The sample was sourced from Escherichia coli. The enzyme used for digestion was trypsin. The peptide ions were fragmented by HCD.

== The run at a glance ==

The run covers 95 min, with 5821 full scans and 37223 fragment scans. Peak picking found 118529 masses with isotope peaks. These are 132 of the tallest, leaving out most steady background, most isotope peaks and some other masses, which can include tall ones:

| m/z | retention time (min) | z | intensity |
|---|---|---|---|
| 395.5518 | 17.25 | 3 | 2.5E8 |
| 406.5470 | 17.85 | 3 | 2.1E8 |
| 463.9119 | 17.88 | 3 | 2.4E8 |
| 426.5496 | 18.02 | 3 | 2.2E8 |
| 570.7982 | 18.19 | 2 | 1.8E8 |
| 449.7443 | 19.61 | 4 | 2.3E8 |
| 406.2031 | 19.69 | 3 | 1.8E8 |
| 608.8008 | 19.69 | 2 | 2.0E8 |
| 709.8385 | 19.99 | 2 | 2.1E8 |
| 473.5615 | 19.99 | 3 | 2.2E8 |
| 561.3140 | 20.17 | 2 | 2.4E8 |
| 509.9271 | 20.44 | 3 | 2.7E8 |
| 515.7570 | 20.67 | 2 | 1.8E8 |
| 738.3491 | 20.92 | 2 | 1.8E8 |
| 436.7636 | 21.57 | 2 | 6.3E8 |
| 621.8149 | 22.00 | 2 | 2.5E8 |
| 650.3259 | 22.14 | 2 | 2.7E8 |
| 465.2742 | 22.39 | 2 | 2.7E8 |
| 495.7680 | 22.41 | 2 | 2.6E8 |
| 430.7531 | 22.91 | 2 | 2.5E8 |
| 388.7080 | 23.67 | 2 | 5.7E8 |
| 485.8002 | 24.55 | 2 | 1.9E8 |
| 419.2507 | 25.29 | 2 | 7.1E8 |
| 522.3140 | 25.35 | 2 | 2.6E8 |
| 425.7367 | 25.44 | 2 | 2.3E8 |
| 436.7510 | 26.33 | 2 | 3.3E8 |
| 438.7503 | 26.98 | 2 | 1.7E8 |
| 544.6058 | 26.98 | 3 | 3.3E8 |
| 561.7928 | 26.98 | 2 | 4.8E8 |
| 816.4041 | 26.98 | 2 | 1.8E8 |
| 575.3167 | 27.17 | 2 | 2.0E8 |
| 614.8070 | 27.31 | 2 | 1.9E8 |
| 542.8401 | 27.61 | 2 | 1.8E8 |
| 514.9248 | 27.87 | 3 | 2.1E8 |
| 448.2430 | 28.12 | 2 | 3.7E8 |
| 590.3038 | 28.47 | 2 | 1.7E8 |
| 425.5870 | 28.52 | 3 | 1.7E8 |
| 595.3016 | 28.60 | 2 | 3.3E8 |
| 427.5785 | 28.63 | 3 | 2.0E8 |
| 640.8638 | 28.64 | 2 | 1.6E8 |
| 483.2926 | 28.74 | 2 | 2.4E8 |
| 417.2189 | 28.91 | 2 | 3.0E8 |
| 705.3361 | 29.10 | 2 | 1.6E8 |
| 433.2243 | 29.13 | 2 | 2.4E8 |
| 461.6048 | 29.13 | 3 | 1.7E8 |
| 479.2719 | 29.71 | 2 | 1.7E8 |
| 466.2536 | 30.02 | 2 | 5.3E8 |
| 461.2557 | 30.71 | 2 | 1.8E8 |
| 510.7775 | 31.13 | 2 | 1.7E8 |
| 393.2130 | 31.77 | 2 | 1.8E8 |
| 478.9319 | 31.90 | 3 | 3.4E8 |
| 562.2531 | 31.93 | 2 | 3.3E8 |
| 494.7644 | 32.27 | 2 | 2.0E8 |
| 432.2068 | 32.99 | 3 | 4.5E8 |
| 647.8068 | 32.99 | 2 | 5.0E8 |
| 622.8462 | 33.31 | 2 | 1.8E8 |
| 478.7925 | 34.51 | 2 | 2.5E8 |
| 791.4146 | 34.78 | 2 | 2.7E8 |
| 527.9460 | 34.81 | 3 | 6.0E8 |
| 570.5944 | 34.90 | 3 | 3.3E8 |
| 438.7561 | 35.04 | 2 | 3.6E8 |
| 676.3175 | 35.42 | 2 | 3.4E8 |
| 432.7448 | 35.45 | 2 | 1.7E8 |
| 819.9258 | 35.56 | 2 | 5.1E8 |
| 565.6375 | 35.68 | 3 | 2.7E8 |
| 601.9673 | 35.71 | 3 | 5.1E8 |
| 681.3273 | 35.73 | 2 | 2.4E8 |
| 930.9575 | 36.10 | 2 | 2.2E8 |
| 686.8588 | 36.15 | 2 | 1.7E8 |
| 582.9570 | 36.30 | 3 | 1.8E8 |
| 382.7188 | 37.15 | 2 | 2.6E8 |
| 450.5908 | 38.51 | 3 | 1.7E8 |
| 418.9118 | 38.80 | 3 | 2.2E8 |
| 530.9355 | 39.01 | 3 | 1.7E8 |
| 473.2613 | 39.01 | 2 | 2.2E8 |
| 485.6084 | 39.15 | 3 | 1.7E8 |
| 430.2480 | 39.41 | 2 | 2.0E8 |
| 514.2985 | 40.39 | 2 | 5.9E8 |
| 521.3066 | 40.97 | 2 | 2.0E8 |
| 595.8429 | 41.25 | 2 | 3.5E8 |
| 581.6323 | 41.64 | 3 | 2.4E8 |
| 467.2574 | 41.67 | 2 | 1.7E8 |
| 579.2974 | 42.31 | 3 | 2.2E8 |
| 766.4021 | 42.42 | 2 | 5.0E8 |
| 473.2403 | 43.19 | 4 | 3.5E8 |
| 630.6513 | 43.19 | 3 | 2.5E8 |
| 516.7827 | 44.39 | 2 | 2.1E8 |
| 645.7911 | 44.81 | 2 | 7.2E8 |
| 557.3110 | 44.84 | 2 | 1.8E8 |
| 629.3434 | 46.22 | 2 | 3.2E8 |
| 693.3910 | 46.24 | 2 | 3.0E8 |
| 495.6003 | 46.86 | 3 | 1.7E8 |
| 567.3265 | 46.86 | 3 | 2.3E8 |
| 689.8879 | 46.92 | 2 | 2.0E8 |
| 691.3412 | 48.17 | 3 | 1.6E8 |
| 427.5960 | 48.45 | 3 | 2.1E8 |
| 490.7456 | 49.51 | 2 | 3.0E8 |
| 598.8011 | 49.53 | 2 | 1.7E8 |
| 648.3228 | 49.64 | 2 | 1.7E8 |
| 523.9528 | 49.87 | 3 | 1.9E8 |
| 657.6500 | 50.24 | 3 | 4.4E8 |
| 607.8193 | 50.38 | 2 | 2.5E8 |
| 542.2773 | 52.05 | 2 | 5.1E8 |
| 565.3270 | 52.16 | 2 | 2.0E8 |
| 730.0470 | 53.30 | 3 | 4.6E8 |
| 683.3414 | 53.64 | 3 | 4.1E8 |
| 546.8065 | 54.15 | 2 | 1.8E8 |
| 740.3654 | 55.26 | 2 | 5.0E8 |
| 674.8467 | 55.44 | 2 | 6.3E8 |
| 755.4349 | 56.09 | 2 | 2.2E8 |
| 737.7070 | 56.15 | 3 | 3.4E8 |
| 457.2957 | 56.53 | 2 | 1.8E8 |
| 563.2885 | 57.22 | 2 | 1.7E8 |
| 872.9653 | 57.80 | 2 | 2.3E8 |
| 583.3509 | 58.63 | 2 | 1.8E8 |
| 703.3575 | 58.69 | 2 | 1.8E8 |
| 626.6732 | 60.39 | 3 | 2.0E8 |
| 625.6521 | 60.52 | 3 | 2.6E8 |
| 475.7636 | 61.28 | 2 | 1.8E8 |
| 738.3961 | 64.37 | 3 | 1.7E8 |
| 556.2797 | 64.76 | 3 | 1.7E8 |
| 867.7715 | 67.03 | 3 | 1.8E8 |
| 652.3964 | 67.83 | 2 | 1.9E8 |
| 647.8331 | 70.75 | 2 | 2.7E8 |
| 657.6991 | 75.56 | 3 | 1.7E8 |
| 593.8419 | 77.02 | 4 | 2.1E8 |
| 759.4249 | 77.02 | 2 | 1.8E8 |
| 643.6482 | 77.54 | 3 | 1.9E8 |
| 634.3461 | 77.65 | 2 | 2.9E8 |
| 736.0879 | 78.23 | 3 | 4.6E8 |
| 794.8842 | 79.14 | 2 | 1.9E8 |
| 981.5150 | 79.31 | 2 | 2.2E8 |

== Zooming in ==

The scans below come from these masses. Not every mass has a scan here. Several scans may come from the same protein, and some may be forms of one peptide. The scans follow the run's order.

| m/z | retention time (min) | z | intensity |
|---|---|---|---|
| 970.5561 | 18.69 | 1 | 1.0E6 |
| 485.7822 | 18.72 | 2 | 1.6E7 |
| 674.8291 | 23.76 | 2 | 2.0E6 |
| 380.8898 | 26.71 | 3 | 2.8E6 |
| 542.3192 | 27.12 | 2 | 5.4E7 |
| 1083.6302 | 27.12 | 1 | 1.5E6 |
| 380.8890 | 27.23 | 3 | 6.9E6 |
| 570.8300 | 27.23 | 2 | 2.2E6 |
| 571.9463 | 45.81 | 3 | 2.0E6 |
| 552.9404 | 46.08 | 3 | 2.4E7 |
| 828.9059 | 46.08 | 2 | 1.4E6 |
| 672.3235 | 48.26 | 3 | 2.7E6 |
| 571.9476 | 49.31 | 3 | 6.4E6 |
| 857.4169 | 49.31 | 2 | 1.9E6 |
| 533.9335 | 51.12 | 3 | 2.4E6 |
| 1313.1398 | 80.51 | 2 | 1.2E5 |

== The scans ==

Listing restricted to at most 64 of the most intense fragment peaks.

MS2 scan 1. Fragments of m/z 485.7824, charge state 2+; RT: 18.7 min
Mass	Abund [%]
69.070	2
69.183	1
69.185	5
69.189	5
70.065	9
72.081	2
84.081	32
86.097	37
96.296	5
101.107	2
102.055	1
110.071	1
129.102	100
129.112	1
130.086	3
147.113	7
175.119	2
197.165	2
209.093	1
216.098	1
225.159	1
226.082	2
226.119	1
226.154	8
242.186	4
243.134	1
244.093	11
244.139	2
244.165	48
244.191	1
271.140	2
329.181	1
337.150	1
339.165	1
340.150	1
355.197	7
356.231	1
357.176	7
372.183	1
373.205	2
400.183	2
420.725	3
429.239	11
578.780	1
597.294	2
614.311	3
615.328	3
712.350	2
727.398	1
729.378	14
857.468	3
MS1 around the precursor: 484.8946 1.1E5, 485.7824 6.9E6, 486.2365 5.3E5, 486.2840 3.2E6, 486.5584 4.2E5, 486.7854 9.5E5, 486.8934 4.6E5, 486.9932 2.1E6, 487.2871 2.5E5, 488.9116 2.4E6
Suggested sequence: IKNELEPK (0.99)
Assignments: 129.102 y1-H2O; 244.165 y2; 86.097 immonium L/I; 84.081 immonium K-NH3; 729.378 y6; 429.239 y7++; 244.093 internal NE; 70.065 immonium P; 226.154 y2-H2O; 147.113 y1; 355.197 y3-H2O; 357.176 internal NEL; 242.186 b2; 857.468 y7; 420.725 y7-NH3++; 615.328 y5; 130.086 y1-NH3; 373.205 y3; 712.350 y6-NH3; 101.107 immonium K; 226.082 internal NE-H2O; 243.134 internal EL; 225.159 b2-NH3; 727.398 b6; 339.165 internal NEL-H2O; 102.055 immonium E; 356.231 b3; 216.098 internal NE-CO

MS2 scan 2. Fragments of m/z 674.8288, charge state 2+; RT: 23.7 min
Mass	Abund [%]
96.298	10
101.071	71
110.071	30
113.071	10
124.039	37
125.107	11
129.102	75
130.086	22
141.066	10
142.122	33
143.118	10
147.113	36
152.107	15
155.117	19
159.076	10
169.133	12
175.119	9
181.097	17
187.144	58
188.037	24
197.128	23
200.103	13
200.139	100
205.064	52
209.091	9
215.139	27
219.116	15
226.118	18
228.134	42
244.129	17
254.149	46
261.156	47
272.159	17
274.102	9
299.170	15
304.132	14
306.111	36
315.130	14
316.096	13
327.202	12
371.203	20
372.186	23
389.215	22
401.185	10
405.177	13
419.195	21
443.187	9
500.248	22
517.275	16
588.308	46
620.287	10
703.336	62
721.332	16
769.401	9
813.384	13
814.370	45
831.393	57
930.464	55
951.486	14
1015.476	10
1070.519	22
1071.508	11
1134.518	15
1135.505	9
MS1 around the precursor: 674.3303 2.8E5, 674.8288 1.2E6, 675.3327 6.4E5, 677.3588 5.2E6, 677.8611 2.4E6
Suggested sequence: LTGM(ox)VQDAQQNK (0.99)
Assignments: 200.139 internal VQ-CO; 129.102 y1-H2O; 101.071 immonium Q; 703.336 y6; 187.144 a2; 831.393 y7; 930.464 y8; 205.064 internal GM(ox); 261.156 y2; 254.149 b3-H2O; 588.308 y5; 814.370 b8-H2O; 228.134 internal VQ; 147.113 y1; 306.111 internal TGM(ox); 215.139 b2; 197.128 b2-H2O; 372.186 y3-NH3; 130.086 y1-NH3; 500.248 b5-H2O; 389.215 y3; 1070.519 y10-CH4SO; 419.195 b4; 371.203 y3-H2O; 272.159 b3; 244.129 y2-NH3; 517.275 y4; 1134.518 y10; 304.132 internal GM(ox)V; 315.130 internal QDA; 405.177 internal TGM(ox)V; 200.103 internal AQ; 813.384 y7-H2O; 401.185 b4-H2O; 141.066 internal TG-H2O; 159.076 internal TG; 443.187 internal QDAQ

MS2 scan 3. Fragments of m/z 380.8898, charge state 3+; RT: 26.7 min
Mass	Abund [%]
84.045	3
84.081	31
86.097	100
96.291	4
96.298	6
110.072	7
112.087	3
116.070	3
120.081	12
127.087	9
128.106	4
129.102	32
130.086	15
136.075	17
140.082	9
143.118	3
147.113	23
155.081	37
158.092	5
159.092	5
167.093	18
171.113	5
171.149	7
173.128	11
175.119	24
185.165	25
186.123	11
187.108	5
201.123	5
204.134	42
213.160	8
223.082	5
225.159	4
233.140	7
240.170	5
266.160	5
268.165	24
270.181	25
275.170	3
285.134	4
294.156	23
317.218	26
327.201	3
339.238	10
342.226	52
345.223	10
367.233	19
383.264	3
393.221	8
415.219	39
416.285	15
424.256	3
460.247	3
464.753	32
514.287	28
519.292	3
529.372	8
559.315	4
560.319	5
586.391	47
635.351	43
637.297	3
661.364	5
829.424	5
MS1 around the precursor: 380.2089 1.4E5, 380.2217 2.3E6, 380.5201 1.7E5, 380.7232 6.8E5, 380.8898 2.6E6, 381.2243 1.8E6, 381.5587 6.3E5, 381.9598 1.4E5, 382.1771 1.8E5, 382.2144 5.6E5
Suggested sequence: LVVH(cam)PYTVR (0.90)
Assignments: 86.097 immonium L/I; 635.351 y5; 415.219 y6++; 464.753 y7++; 514.287 y8++; 185.165 a2; 175.119 y1; 136.075 immonium Y; 393.221 internal VVH(cam); 213.160 b2; 110.072 immonium H; 158.092 y1-NH3; 829.424 y6; 112.087 immonium R-NH3

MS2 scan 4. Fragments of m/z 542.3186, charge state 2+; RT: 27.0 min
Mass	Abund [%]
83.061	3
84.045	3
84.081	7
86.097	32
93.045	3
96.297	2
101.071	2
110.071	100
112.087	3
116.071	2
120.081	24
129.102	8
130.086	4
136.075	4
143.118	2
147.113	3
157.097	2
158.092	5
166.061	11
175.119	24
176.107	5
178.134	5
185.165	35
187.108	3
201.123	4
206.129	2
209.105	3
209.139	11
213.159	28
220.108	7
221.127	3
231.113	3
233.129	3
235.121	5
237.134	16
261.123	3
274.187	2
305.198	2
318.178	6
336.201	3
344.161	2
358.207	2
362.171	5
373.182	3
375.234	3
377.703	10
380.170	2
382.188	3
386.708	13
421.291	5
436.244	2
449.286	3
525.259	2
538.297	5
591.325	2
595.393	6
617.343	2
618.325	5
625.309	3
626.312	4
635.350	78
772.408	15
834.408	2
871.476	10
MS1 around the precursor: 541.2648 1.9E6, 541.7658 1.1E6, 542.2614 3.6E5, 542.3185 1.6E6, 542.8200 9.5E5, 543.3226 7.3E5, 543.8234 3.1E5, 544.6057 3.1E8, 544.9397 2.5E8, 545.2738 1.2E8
Against scan 3, the neutral mass is about 57.02 Da lighter. Recurring here: scan 3's b2, y1 and y5. Moved by the same mass, divided by the ion's charge: scan 3's y6 to 772.408, y6++ to 386.708, y7++ to 436.244.
Suggested sequence: LVVHPYTVR (0.99)
Assignments: 110.071 immonium H; 635.350 y5; 185.165 a2; 86.097 immonium L/I; 213.159 b2; 175.119 y1; 237.134 internal VH; 772.408 y6; 386.708 y6++; 209.139 internal VH-CO; 871.476 y7; 377.703 y6-H2O++; 318.178 y5++; 538.297 y4; 618.325 y5-NH3; 421.291 a4; 158.092 y1-NH3; 362.171 internal PYT; 235.121 internal HP; 201.123 internal TV; 136.075 immonium Y; 375.234 y3; 449.286 b4; 233.129 internal PY-CO; 261.123 internal PY; 336.201 internal VVH; 112.087 immonium R-NH3; 358.207 y3-NH3; 436.244 y7++; 344.161 internal PYT-H2O; 274.187 y2; 617.343 y5-H2O

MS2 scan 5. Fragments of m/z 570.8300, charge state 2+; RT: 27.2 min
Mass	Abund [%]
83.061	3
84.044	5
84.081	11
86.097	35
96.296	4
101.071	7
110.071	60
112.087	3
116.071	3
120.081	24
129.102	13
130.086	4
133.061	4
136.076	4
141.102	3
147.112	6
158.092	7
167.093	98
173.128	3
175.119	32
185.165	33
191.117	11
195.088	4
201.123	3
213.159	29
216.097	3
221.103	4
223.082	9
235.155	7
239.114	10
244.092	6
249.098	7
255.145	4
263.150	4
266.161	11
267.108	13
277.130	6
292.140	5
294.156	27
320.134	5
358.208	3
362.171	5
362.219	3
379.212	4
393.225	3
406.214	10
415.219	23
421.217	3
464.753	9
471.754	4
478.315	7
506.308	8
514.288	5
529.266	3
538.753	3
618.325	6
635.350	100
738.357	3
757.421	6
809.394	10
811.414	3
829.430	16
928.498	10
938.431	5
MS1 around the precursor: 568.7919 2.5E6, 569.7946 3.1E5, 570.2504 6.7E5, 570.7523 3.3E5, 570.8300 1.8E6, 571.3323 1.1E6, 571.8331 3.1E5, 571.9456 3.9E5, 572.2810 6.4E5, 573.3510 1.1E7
Same neutral mass as scan 3, in a different charge state and at about the same time. Recurring here: that scan's b2, y1, y5, y6, y6++, y7++ and y8++.
Suggested sequence: LVVH(cam)PYTVR (0.90)
Assignments: 635.350 y5; 110.071 immonium H; 86.097 immonium L/I; 185.165 a2; 175.119 y1; 213.159 b2; 294.156 internal VH(cam); 415.219 y6++; 829.430 y6; 266.161 internal VH(cam)-CO; 406.214 y6-H2O++; 928.498 y7; 464.753 y7++; 506.308 b4; 158.092 y1-NH3; 478.315 a4; 618.325 y5-NH3; 292.140 internal H(cam)P; 362.171 internal PYT; 514.288 y8++; 136.076 immonium Y; 112.087 immonium R-NH3; 201.123 internal TV; 811.414 y6-H2O; 358.208 y3-NH3; 173.128 internal TV-CO; 393.225 internal VVH(cam)

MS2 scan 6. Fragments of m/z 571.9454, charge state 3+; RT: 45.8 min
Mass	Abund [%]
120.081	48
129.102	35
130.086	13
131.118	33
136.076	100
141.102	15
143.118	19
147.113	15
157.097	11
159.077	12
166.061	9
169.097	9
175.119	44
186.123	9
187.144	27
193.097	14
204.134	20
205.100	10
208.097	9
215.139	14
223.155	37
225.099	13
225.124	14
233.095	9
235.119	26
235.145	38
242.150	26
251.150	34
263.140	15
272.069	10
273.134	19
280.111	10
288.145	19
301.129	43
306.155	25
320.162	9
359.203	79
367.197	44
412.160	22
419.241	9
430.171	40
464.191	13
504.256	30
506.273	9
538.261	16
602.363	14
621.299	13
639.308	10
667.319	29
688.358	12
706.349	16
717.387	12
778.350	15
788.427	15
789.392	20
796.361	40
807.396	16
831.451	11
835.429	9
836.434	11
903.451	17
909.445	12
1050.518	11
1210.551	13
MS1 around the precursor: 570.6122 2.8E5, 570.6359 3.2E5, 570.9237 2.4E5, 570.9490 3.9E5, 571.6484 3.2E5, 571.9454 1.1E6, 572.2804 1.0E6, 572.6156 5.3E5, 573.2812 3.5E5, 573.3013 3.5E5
Suggested sequence: VYLQC(cam)FDADELK(cam)R (0.50) / VYLQC(cam)FDADE(cam)LKR (0.25) / something else (0.25)
The fragments leave the site open.
Assignments (best match): 136.076 immonium Y; 120.081 immonium F; 175.119 y1; 235.145 a2; 903.451 y7; 263.140 b2; 788.427 y6; 602.363 y4; 1210.551 y9; 717.387 y5; 1050.518 y8

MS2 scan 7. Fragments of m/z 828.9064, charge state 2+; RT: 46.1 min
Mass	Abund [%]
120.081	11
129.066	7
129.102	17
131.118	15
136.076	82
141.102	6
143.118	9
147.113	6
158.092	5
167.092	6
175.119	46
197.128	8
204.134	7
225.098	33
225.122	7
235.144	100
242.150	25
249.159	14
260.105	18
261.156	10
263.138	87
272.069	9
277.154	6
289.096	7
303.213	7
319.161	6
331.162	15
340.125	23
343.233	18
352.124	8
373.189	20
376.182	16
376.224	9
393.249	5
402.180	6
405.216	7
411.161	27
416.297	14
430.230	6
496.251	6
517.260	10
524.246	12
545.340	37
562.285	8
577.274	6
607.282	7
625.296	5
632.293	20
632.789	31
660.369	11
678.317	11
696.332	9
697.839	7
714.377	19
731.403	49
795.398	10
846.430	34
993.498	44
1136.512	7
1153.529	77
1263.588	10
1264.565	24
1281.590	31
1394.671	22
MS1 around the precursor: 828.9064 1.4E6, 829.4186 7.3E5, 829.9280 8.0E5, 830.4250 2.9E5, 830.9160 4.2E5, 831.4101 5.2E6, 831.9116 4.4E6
Suggested sequence: VYLQC(cam)FDADELKR (0.99)
Assignments: 235.144 a2; 263.138 b2; 136.076 immonium Y; 1153.529 y9; 731.403 y6; 175.119 y1; 993.498 y8; 545.340 y4; 846.430 y7; 1281.590 y10; 632.789 y10-NH3++; 242.150 internal LQ; 1264.565 y10-NH3; 1394.671 y11; 632.293 y10-H2O++; 714.377 y6-NH3; 416.297 y3; 249.159 internal YL-CO; 120.081 immonium F; 660.369 y5; 376.224 b3; 303.213 y2; 697.839 y11++; 1136.512 y9-NH3; 289.096 internal QC(cam); 405.216 internal YLQ; 277.154 internal YL; 402.180 internal LQC(cam); 158.092 y1-NH3

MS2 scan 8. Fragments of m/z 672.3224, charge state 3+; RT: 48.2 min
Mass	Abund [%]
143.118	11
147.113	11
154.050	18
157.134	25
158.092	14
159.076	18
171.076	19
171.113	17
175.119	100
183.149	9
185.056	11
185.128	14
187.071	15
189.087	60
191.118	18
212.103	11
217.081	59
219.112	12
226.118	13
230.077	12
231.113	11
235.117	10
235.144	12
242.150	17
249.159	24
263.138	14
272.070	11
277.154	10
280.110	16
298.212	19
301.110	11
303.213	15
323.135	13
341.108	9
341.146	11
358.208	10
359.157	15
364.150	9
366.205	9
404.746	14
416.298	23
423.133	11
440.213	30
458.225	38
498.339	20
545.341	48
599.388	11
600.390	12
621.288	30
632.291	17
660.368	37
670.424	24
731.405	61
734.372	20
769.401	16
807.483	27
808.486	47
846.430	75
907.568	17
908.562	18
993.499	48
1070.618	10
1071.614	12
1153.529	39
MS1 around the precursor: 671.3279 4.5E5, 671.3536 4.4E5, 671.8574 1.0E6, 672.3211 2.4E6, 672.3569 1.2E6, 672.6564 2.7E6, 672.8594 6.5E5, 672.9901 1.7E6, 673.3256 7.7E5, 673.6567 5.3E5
Against scan 7, the neutral mass is about 358.15 Da heavier. The peaks in common include that scan's y2, y3, y4, y5, y6, y7, y8 and y9. Moved by the same mass: scan 7's b2 to 621.288 (b5 here), b3 to 734.372 (b6 here).
Suggested sequence: DDKVYLQC(cam)FDADELKR (0.99)
Assignments: 175.119 y1; 846.430 y7; 731.405 y6; 993.499 y8; 545.341 y4; 1153.529 y9; 458.225 b4; 660.368 y5; 621.288 b5; 440.213 b4-H2O; 249.159 internal YL-CO; 416.298 y3; 734.372 b6; 171.076 b3-H2O++; 159.076 internal DA-CO; 632.291 y10-H2O++; 242.150 internal LQ; 359.157 b3; 187.071 internal DA; 303.213 y2; 263.138 internal VY; 158.092 y1-NH3; 235.144 internal VY-CO; 341.146 b3-H2O; 423.133 internal C(cam)FD; 277.154 internal YL; 366.205 y6++

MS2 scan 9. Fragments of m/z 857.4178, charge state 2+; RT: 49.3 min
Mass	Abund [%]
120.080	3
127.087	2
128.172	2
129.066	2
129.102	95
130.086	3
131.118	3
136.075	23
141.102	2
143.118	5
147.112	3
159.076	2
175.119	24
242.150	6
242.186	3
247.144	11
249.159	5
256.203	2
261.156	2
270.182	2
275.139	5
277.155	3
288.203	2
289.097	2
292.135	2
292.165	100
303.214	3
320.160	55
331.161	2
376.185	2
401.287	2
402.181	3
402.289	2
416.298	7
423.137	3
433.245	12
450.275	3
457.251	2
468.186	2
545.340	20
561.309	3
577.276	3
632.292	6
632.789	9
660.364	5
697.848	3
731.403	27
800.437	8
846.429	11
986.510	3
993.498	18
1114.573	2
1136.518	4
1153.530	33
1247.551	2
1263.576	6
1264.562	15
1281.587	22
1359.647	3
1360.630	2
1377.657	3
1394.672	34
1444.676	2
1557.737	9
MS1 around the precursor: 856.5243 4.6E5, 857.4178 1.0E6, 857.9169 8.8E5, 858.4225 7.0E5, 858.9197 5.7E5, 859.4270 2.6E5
Relative to scan 7, the neutral mass is about 57.02 Da heavier. Shared peaks include that scan's y4, y5, y6, y7, y8, y9, y10 and y11. Shifted by that mass: scan 7's b2 to 320.160, b3 to 433.245.
Suggested sequence: (cam)-VYLQC(cam)FDADELKR (0.85) / something else (0.15)
Assignments: 292.165 a2; 129.102 a1; 320.160 b2; 1394.672 y11; 1153.530 y9; 731.403 y6; 175.119 y1; 136.075 immonium Y; 1281.587 y10; 545.340 y4; 993.498 y8; 1264.562 y10-NH3; 433.245 b3; 846.429 y7; 1557.737 y12; 632.789 y10-NH3++; 416.298 y3; 1263.576 y10-H2O; 632.292 y10-H2O++; 242.150 internal LQ; 249.159 internal YL-CO; 660.364 y5; 120.080 immonium F; 303.214 y2; 1377.657 y11-NH3; 277.155 internal YL; 402.181 internal LQC(cam); 242.186 internal LK; 289.097 internal QC(cam)

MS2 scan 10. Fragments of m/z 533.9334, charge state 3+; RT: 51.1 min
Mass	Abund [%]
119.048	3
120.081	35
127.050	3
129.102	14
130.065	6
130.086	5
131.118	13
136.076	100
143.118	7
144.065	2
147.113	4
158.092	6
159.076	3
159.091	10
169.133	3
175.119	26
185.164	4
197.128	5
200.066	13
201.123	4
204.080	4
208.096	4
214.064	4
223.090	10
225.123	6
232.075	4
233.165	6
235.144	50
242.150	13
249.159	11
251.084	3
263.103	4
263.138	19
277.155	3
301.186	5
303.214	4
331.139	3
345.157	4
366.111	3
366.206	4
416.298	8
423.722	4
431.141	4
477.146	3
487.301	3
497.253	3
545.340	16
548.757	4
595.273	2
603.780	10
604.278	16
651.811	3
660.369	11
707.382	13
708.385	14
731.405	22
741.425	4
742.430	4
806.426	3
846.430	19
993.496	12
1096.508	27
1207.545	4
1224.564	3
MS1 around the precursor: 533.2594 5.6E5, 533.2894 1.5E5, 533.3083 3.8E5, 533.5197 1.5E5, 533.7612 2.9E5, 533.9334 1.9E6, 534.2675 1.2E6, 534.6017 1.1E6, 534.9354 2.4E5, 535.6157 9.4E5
Relative to scan 7, the neutral mass is about 57.02 Da lighter. The peaks in common include that scan's y1, y2, y3, y4, y5, y6, y7 and y8. Shifted by that mass: that scan's y9 to 1096.508, y10 to 1224.564.
Suggested sequence: VYLQCFDADELKR (0.99)
Assignments: 136.076 immonium Y; 235.144 a2; 120.081 immonium F; 1096.508 y9; 175.119 y1; 731.405 y6; 263.138 b2; 846.430 y7; 545.340 y4; 604.278 y10-NH3++; 242.150 internal LQ; 993.496 y8; 249.159 internal YL-CO; 660.369 y5; 603.780 y10-H2O++; 223.090 internal CF-CO; 416.298 y3; 158.092 y1-NH3; 1207.545 y10-NH3; 303.214 y2; 423.722 y7++; 345.157 internal LQC; 548.757 y9++; 263.103 internal FD; 204.080 internal QC-CO; 366.206 y6++; 431.141 internal DADE; 232.075 internal QC; 497.253 y8++; 277.155 internal YL; 366.111 internal CFD; 251.084 internal CF; 1224.564 y10

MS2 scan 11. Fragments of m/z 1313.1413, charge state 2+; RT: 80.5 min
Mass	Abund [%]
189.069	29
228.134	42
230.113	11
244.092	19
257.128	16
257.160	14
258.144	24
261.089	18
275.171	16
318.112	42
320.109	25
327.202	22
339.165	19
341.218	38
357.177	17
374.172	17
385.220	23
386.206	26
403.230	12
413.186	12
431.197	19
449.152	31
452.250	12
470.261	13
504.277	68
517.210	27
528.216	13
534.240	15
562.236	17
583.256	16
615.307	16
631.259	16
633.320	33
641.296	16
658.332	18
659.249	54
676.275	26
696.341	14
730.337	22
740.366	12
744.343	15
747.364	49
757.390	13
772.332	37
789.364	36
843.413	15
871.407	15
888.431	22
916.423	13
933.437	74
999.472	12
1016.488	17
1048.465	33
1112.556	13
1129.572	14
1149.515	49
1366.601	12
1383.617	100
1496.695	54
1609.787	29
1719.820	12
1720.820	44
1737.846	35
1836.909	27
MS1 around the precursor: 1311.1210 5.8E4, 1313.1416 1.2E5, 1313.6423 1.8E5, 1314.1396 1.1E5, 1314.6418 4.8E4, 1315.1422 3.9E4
Suggested sequence: MGMELNLVQLIAYTDWNETQQK (0.99)
Assignments: 1383.617 y11; 933.437 y7; 504.277 y4; 1496.695 y12; 659.249 b6-NH3; 1149.515 y9; 747.364 y6; 1720.820 y14-NH3; 318.112 internal GME; 228.134 internal LN; 341.218 internal LNL; 772.332 b7-NH3; 789.364 b7; 1737.846 y14; 1048.465 y8; 633.320 y5; 449.152 b4; 1609.787 y13; 189.069 b2; 1836.909 y15; 676.275 b6; 386.206 y3-NH3; 320.109 b3; 258.144 y2-NH3; 385.220 y3-H2O; 888.431 b8; 327.202 internal NLV; 730.337 y6-NH3; 431.197 internal GMEL; 339.165 internal ELN-H2O; 244.092 internal NE; 261.089 internal ME; 562.236 b5; 357.177 internal ELN; 374.172 internal MEL; 1016.488 b9; 275.171 y2; 615.307 y5-H2O; 871.407 b8-NH3; 534.240 a5; 1129.572 b10; 257.160 y2-H2O; 470.261 internal ELNL; 916.423 y7-NH3; 1112.556 b10-NH3; 999.472 b9-NH3; 403.230 y3; 1366.601 y11-NH3; 1719.820 y14-H2O; 230.113 internal TQ

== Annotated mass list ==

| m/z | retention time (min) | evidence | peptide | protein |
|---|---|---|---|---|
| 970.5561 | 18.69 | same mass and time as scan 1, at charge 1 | IKNELEPK | glpQ |
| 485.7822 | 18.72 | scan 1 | IKNELEPK | glpQ |
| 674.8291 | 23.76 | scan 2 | LTGM(ox)VQDAQQNK | glpQ |
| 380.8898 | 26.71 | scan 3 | LVVH(cam)PYTVR | glpQ |
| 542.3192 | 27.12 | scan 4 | LVVHPYTVR | glpQ |
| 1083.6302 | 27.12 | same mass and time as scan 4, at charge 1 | LVVHPYTVR | glpQ |
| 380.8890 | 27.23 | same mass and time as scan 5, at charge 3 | LVVH(cam)PYTVR | glpQ |
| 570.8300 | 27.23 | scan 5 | LVVH(cam)PYTVR | glpQ |
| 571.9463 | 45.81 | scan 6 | VYLQC(cam)FDADELK(cam)R (only a guess) | glpQ, if the peptide is right |
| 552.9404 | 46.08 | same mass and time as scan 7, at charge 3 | VYLQC(cam)FDADELKR | glpQ |
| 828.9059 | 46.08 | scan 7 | VYLQC(cam)FDADELKR | glpQ |
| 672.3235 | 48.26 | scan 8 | DDKVYLQC(cam)FDADELKR | glpQ |
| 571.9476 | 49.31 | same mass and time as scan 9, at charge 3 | (cam)-VYLQC(cam)FDADELKR | glpQ |
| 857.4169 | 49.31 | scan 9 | (cam)-VYLQC(cam)FDADELKR | glpQ |
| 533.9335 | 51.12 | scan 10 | VYLQCFDADELKR | glpQ |
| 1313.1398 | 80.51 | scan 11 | MGMELNLVQLIAYTDWNETQQK | glpQ |

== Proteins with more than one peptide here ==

- Scans 1, 2, 3, 4, 5, 7, 8, 9, 10 and 11: 6 peptides of Glycerophosphodiester phosphodiesterase, periplasmic (glpQ, P09394). These scans cover residues 202-247 and 296-316 of its 358 residues. Scan 6 may belong here too.